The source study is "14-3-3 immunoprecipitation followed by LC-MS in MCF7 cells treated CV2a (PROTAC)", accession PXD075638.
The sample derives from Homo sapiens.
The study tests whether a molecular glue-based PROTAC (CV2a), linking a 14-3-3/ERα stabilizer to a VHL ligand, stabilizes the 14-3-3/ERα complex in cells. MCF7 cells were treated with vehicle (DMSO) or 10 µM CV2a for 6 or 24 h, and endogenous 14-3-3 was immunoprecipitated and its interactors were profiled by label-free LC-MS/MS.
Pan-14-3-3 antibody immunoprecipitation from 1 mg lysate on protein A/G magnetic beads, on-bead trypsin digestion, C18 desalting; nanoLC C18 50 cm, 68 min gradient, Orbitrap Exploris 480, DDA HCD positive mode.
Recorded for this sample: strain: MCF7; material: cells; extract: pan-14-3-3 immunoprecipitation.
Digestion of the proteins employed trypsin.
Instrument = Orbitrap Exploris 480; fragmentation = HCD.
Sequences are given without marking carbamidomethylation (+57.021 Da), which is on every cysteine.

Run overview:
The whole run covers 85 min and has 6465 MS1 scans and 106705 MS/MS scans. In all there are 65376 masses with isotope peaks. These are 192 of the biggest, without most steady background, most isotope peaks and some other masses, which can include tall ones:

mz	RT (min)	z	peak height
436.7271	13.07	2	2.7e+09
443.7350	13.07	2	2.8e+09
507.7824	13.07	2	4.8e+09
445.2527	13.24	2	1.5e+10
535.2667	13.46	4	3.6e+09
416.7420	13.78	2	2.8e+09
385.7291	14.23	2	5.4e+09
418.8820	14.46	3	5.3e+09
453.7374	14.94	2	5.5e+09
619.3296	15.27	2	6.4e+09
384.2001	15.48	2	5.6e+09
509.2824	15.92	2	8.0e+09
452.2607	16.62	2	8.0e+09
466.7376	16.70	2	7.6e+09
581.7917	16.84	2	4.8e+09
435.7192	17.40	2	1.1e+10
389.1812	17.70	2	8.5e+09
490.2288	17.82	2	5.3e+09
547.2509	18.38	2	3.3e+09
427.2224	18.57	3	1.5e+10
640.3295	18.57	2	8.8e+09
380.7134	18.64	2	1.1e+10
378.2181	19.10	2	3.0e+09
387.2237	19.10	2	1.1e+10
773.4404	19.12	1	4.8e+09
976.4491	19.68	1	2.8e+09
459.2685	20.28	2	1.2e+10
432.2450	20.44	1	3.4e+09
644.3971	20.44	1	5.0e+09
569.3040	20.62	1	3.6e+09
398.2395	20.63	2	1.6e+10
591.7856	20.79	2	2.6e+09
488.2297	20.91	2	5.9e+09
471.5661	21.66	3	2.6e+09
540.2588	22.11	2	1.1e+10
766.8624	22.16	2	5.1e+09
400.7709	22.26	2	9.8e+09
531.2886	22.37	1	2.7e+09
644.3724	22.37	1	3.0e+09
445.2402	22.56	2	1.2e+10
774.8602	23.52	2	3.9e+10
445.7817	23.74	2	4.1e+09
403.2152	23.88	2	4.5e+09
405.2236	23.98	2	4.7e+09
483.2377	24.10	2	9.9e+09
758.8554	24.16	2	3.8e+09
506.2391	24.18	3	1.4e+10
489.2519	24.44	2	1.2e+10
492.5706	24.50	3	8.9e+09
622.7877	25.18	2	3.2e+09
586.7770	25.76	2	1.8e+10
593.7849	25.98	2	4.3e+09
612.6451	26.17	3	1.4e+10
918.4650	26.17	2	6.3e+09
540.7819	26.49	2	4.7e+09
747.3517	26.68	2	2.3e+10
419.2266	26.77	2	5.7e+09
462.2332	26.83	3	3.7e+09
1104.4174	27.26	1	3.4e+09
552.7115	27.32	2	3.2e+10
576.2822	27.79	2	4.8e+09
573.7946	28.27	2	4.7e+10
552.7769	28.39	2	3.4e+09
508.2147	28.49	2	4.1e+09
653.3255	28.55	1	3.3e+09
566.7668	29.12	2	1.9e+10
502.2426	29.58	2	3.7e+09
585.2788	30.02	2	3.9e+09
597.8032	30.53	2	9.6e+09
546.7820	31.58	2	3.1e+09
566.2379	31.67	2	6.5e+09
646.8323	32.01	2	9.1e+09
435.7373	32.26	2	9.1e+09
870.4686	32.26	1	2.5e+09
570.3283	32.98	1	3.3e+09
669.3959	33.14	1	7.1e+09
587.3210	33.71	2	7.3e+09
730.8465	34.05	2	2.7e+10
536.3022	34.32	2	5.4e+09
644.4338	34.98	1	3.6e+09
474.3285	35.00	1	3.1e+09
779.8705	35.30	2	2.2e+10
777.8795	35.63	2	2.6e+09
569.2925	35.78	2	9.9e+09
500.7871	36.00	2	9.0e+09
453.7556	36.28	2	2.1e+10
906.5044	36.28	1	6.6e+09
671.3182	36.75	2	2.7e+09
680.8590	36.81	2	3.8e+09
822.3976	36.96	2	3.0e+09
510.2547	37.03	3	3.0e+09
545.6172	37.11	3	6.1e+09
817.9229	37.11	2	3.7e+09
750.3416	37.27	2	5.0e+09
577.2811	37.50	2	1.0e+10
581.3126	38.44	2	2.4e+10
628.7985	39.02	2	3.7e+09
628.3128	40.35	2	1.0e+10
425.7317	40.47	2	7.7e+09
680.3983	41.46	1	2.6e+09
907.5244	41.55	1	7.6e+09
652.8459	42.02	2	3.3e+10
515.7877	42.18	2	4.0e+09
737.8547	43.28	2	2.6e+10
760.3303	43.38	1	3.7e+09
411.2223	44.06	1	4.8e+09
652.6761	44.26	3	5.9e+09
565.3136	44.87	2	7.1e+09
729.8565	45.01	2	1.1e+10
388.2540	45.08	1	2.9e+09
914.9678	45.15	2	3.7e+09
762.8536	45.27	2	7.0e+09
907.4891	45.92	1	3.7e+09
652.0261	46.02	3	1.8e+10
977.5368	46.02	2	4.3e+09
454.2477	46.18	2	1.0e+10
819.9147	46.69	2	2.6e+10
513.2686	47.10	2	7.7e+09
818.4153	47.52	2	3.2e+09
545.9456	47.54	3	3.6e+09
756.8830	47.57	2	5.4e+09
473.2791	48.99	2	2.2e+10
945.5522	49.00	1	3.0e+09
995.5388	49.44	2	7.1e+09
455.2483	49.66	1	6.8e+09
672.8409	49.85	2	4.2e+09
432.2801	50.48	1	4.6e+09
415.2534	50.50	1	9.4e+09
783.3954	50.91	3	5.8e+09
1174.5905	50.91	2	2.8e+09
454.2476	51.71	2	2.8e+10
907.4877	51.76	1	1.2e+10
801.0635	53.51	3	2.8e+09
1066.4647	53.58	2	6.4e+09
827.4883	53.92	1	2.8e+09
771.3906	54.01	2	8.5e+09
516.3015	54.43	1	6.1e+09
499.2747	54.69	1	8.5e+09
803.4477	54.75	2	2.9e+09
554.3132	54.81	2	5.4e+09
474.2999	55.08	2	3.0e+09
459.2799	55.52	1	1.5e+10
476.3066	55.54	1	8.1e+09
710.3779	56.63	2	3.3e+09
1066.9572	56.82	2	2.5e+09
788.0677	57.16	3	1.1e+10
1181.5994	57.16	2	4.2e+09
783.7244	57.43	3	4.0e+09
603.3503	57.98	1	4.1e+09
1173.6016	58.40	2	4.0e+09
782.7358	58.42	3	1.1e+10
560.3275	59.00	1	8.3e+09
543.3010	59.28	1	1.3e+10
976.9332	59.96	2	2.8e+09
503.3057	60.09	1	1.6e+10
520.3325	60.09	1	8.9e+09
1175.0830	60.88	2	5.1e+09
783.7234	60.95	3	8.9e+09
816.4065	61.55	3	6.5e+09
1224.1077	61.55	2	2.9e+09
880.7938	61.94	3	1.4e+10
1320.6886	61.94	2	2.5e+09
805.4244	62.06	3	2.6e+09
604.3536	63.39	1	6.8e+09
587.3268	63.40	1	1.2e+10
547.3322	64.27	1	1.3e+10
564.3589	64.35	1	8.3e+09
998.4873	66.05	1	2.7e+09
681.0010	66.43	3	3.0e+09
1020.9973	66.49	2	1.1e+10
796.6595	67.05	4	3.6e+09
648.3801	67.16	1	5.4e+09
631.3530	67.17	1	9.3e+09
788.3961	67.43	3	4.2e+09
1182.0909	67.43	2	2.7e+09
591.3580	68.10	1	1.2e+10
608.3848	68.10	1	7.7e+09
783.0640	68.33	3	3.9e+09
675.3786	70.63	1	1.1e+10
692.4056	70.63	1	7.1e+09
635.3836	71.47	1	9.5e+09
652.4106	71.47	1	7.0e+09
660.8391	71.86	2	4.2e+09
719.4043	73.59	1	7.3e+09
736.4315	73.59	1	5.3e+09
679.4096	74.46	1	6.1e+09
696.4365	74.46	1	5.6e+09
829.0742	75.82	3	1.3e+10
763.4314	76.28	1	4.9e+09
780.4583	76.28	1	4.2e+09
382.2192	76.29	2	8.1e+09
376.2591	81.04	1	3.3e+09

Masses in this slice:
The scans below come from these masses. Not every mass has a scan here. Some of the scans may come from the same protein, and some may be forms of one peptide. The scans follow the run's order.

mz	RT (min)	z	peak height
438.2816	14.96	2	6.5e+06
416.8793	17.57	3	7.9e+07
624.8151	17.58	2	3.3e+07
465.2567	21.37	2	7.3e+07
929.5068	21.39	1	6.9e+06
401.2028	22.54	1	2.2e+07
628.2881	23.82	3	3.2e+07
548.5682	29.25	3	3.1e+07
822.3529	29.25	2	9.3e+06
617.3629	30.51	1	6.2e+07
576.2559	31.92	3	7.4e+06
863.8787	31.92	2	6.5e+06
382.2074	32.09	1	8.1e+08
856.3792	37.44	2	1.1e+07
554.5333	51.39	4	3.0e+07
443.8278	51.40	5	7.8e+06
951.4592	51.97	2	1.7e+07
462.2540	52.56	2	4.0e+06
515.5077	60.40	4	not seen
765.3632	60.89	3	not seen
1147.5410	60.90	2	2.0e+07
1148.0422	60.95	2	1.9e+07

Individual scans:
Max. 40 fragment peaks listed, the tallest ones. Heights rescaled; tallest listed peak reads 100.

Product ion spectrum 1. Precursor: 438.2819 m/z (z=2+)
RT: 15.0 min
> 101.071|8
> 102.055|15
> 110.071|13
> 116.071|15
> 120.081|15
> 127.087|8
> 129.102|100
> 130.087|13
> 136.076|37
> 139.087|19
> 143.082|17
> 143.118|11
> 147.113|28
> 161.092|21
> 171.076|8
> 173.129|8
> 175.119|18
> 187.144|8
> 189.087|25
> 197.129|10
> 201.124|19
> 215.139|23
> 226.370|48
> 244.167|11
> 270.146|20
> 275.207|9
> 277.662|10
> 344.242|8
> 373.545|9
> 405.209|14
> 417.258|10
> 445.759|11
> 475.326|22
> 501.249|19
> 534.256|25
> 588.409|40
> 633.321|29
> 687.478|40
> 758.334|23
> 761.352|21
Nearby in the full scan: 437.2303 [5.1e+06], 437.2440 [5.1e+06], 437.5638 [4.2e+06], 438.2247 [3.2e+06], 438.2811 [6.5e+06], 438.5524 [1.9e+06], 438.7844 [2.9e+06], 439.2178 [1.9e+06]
Matched peaks: 129.102: y1-H2O, 130.087: y1-NH3, 147.113: y1, 161.092: a2, 171.076: b2-H2O, 189.087: b2, 270.146: b3-H2O, 275.207: y2, 344.242: y6^2, 475.326: y4, 588.409: y5, 687.478: y6
Top candidate: STVISLKK [confident]

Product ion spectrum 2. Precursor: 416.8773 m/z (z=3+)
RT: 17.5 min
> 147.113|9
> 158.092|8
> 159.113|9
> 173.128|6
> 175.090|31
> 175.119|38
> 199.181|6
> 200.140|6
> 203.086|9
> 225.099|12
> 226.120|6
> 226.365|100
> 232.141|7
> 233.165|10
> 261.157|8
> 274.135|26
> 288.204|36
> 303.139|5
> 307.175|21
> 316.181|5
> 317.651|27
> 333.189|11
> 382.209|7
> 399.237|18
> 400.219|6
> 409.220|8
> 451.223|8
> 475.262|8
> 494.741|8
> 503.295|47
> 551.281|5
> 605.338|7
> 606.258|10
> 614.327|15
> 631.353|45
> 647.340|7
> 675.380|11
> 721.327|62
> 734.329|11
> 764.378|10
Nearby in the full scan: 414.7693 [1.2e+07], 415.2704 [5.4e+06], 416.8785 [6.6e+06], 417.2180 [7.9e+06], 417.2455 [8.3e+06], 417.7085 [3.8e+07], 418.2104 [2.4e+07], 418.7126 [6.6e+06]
Matched peaks: 147.113: y1, 233.165: a2, 261.157: b2, 451.223: y8^2, 494.741: b9^2, 551.281: y10^2, 764.378: y7
Top candidate: FLSHSTDSLNK [fairly confident]

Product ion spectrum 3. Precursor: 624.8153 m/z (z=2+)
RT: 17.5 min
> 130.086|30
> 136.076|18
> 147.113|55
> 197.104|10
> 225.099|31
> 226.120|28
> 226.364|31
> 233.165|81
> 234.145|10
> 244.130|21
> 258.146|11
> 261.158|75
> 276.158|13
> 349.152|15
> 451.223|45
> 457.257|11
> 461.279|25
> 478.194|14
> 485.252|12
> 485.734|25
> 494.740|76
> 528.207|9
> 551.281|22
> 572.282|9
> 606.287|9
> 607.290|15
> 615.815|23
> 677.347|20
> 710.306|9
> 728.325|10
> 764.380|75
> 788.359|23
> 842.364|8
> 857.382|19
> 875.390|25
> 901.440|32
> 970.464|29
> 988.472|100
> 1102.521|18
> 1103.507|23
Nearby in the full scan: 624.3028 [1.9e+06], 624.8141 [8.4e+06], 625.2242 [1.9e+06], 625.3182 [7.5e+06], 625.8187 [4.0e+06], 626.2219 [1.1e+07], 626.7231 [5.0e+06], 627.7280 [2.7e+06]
The same neutral mass as scan 2, in a different charge state and at about the same time. Shared peaks include scan 2's b2, b9^2, y1, y7, y8^2 and y10^2.
Matched peaks: 130.086: y1-NH3, 147.113: y1, 197.104: int. SH-CO, 225.099: int. SH, 233.165: a2, 244.130: y2-NH3, 261.158: b2, 451.223: y8^2, 457.257: a4, 485.252: b4, 485.734: b9-H2O^2, 494.740: b9^2, 551.281: y10^2, 572.282: b5, 615.815: parent-H2O^2, 677.347: y6, 764.380: y7, 788.359: b7, 857.382: b8-H2O, 875.390: b8, 901.440: y8, 970.464: b9-H2O, 988.472: b9, 1102.521: b10
Top candidate: FLSHSTDSLNK [confident]

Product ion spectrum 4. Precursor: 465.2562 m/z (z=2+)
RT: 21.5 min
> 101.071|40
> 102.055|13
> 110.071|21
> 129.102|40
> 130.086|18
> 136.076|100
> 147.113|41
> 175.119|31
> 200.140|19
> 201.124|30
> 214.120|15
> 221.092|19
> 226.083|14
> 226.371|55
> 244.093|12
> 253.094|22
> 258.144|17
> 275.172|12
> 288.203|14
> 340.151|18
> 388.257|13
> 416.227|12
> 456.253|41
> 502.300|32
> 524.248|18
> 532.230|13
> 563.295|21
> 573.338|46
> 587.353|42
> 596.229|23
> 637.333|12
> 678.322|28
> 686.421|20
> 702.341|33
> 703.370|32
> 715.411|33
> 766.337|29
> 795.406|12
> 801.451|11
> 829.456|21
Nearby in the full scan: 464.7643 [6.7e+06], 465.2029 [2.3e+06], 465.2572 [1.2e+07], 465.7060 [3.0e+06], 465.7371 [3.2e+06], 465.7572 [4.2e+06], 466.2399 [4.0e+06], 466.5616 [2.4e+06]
Matched peaks: 101.071: a1, 129.102: y1-H2O, 130.086: y1-NH3, 147.113: y1, 226.083: b2-H2O, 244.093: b2, 258.144: y2-NH3, 275.172: y2, 340.151: b3-NH3, 388.257: y3, 456.253: parent-H2O^2, 502.300: y4, 524.248: b5-H2O, 573.338: y5, 637.333: b6-H2O, 686.421: y6, 801.451: y7
Top candidate: QDLANLQK [confident]

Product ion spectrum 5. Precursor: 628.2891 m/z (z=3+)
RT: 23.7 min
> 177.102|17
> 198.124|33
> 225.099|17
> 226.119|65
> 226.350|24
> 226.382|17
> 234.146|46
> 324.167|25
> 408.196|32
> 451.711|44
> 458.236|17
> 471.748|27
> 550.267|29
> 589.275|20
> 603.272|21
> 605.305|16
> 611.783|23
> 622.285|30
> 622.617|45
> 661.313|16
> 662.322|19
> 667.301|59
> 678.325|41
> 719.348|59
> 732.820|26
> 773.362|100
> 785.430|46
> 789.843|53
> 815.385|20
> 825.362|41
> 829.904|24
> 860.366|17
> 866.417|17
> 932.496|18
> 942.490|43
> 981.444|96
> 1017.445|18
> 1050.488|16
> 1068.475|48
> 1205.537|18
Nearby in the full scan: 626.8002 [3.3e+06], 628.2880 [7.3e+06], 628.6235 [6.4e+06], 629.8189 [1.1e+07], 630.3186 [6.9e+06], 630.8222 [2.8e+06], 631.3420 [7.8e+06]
Matched peaks: 225.099: int. SH, 234.146: y2, 408.196: y7^2, 451.711: y8^2, 458.236: b4, 550.267: y5, 603.272: b11^2, 605.305: b5, 622.285: parent-H2O^3, 622.617: parent-NH3^3, 662.322: b6, 667.301: b12^2, 678.325: y6, 719.348: b7, 732.820: b13^2, 789.843: b14^2, 815.385: y7, 825.362: b15^2, 860.366: b16-NH3^2, 866.417: b8, 981.444: b9, 1017.445: y9, 1068.475: b10, 1205.537: b11
Top candidate: RAETFGGFDSHQMNASK [confident]

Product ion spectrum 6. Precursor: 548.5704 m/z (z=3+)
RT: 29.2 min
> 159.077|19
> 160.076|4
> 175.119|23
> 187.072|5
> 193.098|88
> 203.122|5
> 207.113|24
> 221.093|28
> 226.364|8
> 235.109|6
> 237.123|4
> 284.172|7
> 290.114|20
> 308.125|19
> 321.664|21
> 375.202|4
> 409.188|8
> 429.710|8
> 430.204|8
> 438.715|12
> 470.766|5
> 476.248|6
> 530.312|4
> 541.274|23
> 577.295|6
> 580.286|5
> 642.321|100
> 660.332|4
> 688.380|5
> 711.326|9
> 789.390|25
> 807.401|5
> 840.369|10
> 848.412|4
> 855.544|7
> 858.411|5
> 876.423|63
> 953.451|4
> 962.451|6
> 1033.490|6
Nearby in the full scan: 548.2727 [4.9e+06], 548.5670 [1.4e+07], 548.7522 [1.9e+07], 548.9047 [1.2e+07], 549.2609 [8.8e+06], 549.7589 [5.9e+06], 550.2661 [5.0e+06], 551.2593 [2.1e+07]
Matched peaks: 159.077: a2, 187.072: b2, 284.172: y2, 530.312: y4, 688.380: y6, 848.412: y7, 962.451: y8, 1033.490: y9
Top candidate: DAYTCANCSAFVHK [fairly confident]

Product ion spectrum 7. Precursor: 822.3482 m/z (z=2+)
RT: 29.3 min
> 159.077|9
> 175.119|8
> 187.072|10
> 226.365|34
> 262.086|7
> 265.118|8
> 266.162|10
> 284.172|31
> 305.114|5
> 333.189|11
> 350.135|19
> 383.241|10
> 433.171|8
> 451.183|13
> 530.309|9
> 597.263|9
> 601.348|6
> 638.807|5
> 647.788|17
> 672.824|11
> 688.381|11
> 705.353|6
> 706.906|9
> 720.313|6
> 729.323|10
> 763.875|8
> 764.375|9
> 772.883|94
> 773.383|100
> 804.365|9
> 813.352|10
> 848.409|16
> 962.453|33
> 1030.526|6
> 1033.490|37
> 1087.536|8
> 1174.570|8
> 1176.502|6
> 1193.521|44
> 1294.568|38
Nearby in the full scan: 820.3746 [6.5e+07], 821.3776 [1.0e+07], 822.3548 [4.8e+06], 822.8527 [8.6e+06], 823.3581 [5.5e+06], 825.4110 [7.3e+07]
The same neutral mass as scan 6, in a different charge state and at about the same time. The peaks in common include scan 6's b2, y2, y4, y6, y7, y8 and y9.
Matched peaks: 159.077: a2, 187.072: b2, 262.086: int. TC, 265.118: int. YT, 266.162: y2-H2O, 284.172: y2, 350.135: b3, 383.241: y3, 433.171: b4-H2O, 451.183: b4, 530.309: y4, 597.263: y10^2, 601.348: y5, 647.788: y11^2, 688.381: y6, 720.313: y12-H2O^2, 729.323: y12^2, 813.352: parent-H2O^2, 848.409: y7, 962.453: y8, 1033.490: y9, 1176.502: y10-NH3, 1193.521: y10, 1294.568: y11
Top candidate: DAYTCANCSAFVHK [confident]

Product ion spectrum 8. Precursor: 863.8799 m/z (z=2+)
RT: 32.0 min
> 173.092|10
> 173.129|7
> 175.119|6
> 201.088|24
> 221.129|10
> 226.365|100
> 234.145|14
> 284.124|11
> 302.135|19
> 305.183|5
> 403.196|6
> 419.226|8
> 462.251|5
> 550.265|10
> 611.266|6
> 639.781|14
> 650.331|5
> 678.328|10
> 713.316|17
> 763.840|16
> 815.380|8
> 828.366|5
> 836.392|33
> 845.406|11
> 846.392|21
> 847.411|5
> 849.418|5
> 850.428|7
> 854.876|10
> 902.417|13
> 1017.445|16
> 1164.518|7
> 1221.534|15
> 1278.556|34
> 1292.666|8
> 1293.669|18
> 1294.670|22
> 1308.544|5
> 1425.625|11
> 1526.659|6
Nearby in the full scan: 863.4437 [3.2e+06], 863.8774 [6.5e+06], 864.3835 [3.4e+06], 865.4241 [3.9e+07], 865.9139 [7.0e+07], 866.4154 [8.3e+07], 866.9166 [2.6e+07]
Compared with scan 5, this peptide measures about 156.10 Da lighter. The peaks in common include scan 5's y2, y5, y6, y7 and y9. Shifted by that mass: scan 5's b4 to 302.135 (b3 here).
Matched peaks: 173.092: a2, 201.088: b2, 234.145: y2, 284.124: b3-H2O, 302.135: b3, 305.183: y3, 419.226: y4, 550.265: y5, 611.266: y11^2, 639.781: y12^2, 678.328: y6, 713.316: y13^2, 763.840: y14^2, 815.380: y7, 828.366: y15^2, 854.876: parent-H2O^2, 902.417: y8, 1017.445: y9, 1164.518: y10, 1221.534: y11, 1278.556: y12, 1308.544: b12, 1425.625: y13, 1526.659: y14
Top candidate: AETFGGFDSHQMNASK [confident]

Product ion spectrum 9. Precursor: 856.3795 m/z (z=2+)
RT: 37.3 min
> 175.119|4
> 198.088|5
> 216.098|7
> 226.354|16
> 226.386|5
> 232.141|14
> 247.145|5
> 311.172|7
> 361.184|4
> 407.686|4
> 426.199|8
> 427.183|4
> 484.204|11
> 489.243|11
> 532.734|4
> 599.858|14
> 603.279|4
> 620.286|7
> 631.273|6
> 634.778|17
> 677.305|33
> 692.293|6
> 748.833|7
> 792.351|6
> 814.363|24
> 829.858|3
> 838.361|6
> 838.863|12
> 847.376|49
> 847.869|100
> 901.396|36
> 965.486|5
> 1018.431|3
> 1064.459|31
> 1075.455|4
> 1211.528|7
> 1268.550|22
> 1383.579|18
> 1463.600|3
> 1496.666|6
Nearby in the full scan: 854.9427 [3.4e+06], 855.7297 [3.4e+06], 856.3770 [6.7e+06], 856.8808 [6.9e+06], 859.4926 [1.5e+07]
Matched peaks: 175.119: y1, 198.088: b2-H2O, 216.098: b2, 232.141: y2, 311.172: b3-H2O, 361.184: y3, 407.686: y8^2, 426.199: b4-H2O, 427.183: b4-NH3, 484.204: b5-NH3, 489.243: y5, 532.734: y10^2, 620.286: y6, 631.273: b6-NH3, 634.778: y12^2, 677.305: y7, 692.293: y13^2, 748.833: y14^2, 792.351: y15^2, 814.363: y8, 847.376: parent-H2O^2, 847.869: parent-NH3^2, 901.396: y9, 1018.431: b9-NH3, 1064.459: y10, 1075.455: b10-NH3, 1211.528: y11, 1268.550: y12, 1383.579: y13, 1463.600: b14-NH3, 1496.666: y14
Top candidate: QSLDGFYSHGMGAEGR [confident]

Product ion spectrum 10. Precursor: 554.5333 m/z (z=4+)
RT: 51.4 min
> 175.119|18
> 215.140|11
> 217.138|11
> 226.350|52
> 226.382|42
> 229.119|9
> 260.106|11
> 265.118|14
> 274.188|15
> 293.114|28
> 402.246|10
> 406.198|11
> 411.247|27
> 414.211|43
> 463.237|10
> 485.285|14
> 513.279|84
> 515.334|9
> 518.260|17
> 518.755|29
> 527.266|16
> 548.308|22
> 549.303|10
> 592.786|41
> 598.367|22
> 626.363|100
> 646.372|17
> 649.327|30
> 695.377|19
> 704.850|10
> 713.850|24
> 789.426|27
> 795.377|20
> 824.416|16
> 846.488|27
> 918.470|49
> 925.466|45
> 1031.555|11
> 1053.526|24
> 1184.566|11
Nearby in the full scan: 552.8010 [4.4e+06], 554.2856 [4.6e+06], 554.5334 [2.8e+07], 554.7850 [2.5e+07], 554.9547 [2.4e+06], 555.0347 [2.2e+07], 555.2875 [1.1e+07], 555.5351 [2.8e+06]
Matched peaks: 175.119: y1, 229.119: int. EV, 260.106: int. MQ, 265.118: int. YE-CO, 274.188: y2, 293.114: int. YE, 406.198: int. IYE, 411.247: y3, 414.211: b3, 463.237: y7^2, 485.285: a4, 513.279: b4, 518.260: y8-H2O^2, 518.755: y8-NH3^2, 527.266: y8^2, 548.308: y4, 592.786: y9^2, 598.367: a5, 626.363: b5, 649.327: y10^2, 695.377: y5, 704.850: y11-H2O^2, 713.850: y11^2, 789.426: b6, 795.377: y12^2, 824.416: y6, 918.470: b7, 925.466: y7, 1031.555: b8, 1053.526: y8, 1184.566: y9
Top candidate: RQEVIYELMQTEFHHVR [confident]

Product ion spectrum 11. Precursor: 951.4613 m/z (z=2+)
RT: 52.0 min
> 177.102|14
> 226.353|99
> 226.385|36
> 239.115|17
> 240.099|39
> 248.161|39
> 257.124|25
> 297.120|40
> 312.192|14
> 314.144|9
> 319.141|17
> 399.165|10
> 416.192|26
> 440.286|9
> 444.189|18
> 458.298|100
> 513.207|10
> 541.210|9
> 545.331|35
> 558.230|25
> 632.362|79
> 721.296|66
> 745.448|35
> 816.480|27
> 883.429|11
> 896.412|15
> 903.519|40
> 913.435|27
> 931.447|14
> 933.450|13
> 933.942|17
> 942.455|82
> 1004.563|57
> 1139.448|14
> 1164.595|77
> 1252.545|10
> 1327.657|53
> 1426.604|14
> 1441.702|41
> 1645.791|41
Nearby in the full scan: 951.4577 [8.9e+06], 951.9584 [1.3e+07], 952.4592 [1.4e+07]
Matched peaks: 239.115: b2-H2O, 240.099: b2-NH3, 248.161: y2, 257.124: b2, 297.120: b3-NH3, 312.192: int. PLT, 314.144: b3, 319.141: int. GFN, 440.286: y4-H2O, 444.189: b4-NH3, 458.298: y4, 545.331: y5, 558.230: b5-NH3, 632.362: y6, 721.296: b6-NH3, 745.448: y7, 816.480: y8, 903.519: y9, 942.455: parent-H2O^2, 1004.563: y10, 1164.595: y11, 1252.545: b11-H2O, 1327.657: y12, 1426.604: b13-H2O, 1441.702: y13, 1645.791: y15
Top candidate: QQGFNYCTSAISSPLTK [confident]

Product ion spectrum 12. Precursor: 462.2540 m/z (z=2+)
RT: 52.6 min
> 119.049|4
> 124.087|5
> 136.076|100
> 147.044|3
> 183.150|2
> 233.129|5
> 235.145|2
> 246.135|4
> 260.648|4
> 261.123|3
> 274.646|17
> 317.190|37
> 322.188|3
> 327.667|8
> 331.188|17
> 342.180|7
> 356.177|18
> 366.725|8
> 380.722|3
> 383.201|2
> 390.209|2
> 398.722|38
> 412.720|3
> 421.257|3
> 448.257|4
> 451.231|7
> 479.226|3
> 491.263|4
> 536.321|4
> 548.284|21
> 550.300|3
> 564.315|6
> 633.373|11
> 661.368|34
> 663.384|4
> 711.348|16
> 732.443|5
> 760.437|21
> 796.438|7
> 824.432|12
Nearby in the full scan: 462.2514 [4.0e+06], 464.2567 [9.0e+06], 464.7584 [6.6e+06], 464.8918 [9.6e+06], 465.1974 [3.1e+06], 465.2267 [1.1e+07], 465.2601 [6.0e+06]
Matched peaks: 136.076: imm(Y), 233.129: a2, 261.123: b2, 342.180: b3-H2O, 380.722: y6^2, 451.231: y3, 564.315: y4, 663.384: y5, 760.437: y6
Top candidate: YPVLFQ[+0.9840]R [leaning]

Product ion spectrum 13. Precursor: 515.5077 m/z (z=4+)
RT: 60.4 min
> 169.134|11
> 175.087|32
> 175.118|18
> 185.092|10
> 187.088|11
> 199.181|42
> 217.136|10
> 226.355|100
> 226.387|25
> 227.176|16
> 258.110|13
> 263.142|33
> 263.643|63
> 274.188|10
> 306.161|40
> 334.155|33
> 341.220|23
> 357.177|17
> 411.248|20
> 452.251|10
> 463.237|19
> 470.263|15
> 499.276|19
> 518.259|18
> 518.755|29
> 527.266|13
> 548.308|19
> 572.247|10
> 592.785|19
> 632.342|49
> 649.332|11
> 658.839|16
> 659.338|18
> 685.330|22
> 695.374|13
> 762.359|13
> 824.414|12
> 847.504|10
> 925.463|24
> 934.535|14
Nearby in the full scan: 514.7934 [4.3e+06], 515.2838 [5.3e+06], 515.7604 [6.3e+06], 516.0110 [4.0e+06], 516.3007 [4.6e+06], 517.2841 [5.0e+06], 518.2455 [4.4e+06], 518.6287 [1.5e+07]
Against scan 10, this peptide measures about 156.10 Da lighter. The peaks in common include scan 10's y4, y5, y6, y7, y7^2, y8^2, y9^2 and y10^2. Moved by the same mass: that scan's b3 to 258.110 (b2 here), b4 to 357.177 (b3 here), b5 to 470.263 (b4 here), b7 to 762.359 (b6 here).
Matched peaks: 175.118: y1, 258.110: b2, 274.188: y2, 357.177: b3, 411.248: y3, 452.251: b4-H2O, 463.237: y7^2, 470.263: b4, 518.259: y8-H2O^2, 518.755: y8-NH3^2, 527.266: y8^2, 548.308: y4, 592.785: y9^2, 649.332: y10^2, 695.374: y5, 762.359: b6, 824.414: y6, 925.463: y7
Top candidate: QEVIYELMQTEFHHVR [confident]

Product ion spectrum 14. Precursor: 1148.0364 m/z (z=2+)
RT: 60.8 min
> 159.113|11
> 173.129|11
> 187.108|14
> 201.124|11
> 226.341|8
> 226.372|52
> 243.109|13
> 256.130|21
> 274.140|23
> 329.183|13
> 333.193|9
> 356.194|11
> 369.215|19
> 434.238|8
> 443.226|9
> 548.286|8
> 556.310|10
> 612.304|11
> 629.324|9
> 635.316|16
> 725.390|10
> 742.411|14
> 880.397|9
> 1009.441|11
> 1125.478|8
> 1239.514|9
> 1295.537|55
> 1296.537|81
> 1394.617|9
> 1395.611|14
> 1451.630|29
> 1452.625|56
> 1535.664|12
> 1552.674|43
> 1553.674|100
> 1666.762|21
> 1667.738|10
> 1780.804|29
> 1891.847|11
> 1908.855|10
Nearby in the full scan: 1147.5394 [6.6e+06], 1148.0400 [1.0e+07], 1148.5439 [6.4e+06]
Matched peaks: 159.113: a2, 173.129: int. SI-CO, 187.108: b2, 201.124: int. SI, 243.109: int. QN, 256.130: b3-H2O, 274.140: b3, 329.183: int. SIQ, 333.193: y2, 356.194: int. IQN, 369.215: b4-H2O, 434.238: y3, 443.226: int. SIQN, 548.286: y4, 612.304: b6-NH3, 629.324: b6, 635.316: y5, 725.390: b7-NH3, 742.411: b7, 880.397: y7, 1009.441: y8, 1239.514: y10, 1296.537: y11, 1395.611: y12, 1452.625: y13, 1535.664: y14-H2O, 1553.674: y14, 1666.762: y15, 1780.804: y16, 1891.847: y17-NH3, 1908.855: y17
Top candidate: SVSIQNITGVGN[+0.9840]DENMSNTWK [leaning]

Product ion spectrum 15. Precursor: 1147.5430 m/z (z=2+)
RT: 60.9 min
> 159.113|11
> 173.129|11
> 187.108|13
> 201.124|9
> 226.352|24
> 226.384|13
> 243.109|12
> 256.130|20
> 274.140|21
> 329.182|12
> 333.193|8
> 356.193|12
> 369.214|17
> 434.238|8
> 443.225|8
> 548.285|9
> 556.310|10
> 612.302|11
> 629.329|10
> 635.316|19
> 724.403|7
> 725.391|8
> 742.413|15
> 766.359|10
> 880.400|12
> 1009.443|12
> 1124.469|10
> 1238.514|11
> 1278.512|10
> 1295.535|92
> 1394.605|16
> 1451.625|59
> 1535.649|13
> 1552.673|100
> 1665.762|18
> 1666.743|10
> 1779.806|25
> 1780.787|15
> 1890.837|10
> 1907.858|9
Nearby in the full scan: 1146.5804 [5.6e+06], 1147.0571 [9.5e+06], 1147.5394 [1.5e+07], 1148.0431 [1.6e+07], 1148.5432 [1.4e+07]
Matched peaks: 159.113: a2, 173.129: int. SI-CO, 187.108: b2, 201.124: int. SI, 243.109: int. QN, 256.130: b3-H2O, 274.140: b3, 329.182: int. SIQ, 333.193: y2, 356.193: int. IQN, 369.214: b4-H2O, 434.238: y3, 443.225: int. SIQN, 548.285: y4, 612.302: b6-NH3, 629.329: b6, 635.316: y5, 724.403: b7-H2O, 725.391: b7-NH3, 742.413: b7, 766.359: y6, 880.400: y7, 1009.443: y8, 1124.469: y9, 1238.514: y10, 1278.512: y11-NH3, 1295.535: y11, 1394.605: y12, 1451.625: y13, 1535.649: y14-NH3, 1552.673: y14, 1665.762: y15, 1779.806: y16, 1890.837: y17-NH3, 1907.858: y17
Top candidate: SVSIQNITGVGNDENMSNTWK [confident]

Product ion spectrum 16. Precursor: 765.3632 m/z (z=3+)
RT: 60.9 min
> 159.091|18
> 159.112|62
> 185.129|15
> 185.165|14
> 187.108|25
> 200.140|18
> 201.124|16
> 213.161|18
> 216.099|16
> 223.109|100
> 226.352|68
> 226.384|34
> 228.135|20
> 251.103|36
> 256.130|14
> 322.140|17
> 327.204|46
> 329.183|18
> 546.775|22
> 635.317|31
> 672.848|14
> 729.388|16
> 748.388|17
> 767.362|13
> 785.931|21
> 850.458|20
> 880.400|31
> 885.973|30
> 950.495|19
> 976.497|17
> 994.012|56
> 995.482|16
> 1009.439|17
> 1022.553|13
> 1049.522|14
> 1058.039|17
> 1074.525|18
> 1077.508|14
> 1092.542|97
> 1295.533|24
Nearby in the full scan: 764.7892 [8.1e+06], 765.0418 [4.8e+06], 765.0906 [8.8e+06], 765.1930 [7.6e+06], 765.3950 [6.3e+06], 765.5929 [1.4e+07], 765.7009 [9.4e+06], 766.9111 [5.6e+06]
The same neutral mass as scan 15, at another charge and at about the same time. The peaks in common include scan 15's b2, y5, y7, y8 and y11.
Matched peaks: 159.091: imm(W), 159.112: a2, 187.108: b2, 256.130: b3-H2O, 329.183: int. SIQ, 635.317: y5, 880.400: y7, 1009.439: y8, 1295.533: y11
Top candidate: SVSIQNITGVGNDENMSNTWK [fairly confident]

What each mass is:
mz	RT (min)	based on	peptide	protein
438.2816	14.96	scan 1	STVISLKK	AKAP13
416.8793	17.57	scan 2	FLSHSTDSLNK	AKAP13
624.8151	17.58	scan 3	FLSHSTDSLNK	AKAP13
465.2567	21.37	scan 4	QDLANLQK	AKAP13
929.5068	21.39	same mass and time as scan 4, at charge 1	QDLANLQK	AKAP13
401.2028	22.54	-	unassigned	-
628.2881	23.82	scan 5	RAETFGGFDSHQMNASK	AKAP13
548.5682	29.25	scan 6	DAYTCANCSAFVHK	AKAP13
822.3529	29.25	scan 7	DAYTCANCSAFVHK	AKAP13
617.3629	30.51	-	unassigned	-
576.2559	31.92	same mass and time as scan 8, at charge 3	AETFGGFDSHQMNASK	AKAP13
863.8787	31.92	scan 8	AETFGGFDSHQMNASK	AKAP13
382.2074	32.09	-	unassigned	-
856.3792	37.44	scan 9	QSLDGFYSHGMGAEGR	AKAP13
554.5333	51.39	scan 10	RQEVIYELMQTEFHHVR	AKAP13
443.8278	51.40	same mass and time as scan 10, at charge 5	RQEVIYELMQTEFHHVR	AKAP13
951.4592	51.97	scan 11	QQGFNYCTSAISSPLTK	AKAP13
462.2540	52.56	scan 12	YPVLFQ[+0.9840]R (uncertain)	AKAP13, if the peptide is right
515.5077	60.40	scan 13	QEVIYELMQTEFHHVR	AKAP13
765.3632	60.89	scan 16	SVSIQNITGVGNDENMSNTWK	AKAP13
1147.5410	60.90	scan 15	SVSIQNITGVGNDENMSNTWK	AKAP13
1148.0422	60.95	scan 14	SVSIQNITGVGN[+0.9840]DENMSNTWK (uncertain)	AKAP13, if the peptide is right

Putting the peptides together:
- Scans 1, 2, 3, 4, 5, 6, 7, 8, 9, 10, 11, 13, 15 and 16: 11 peptides of A-kinase anchor protein 13 (AKAP13, Q12802). These scans cover residues 1506-1521, 1671-1687, 1816-1829, 1904-1935, 1995-2011, 2278-2285, 2464-2480 and 2582-2589 of its 2813 residues. Scans 12 and 14 may belong here too.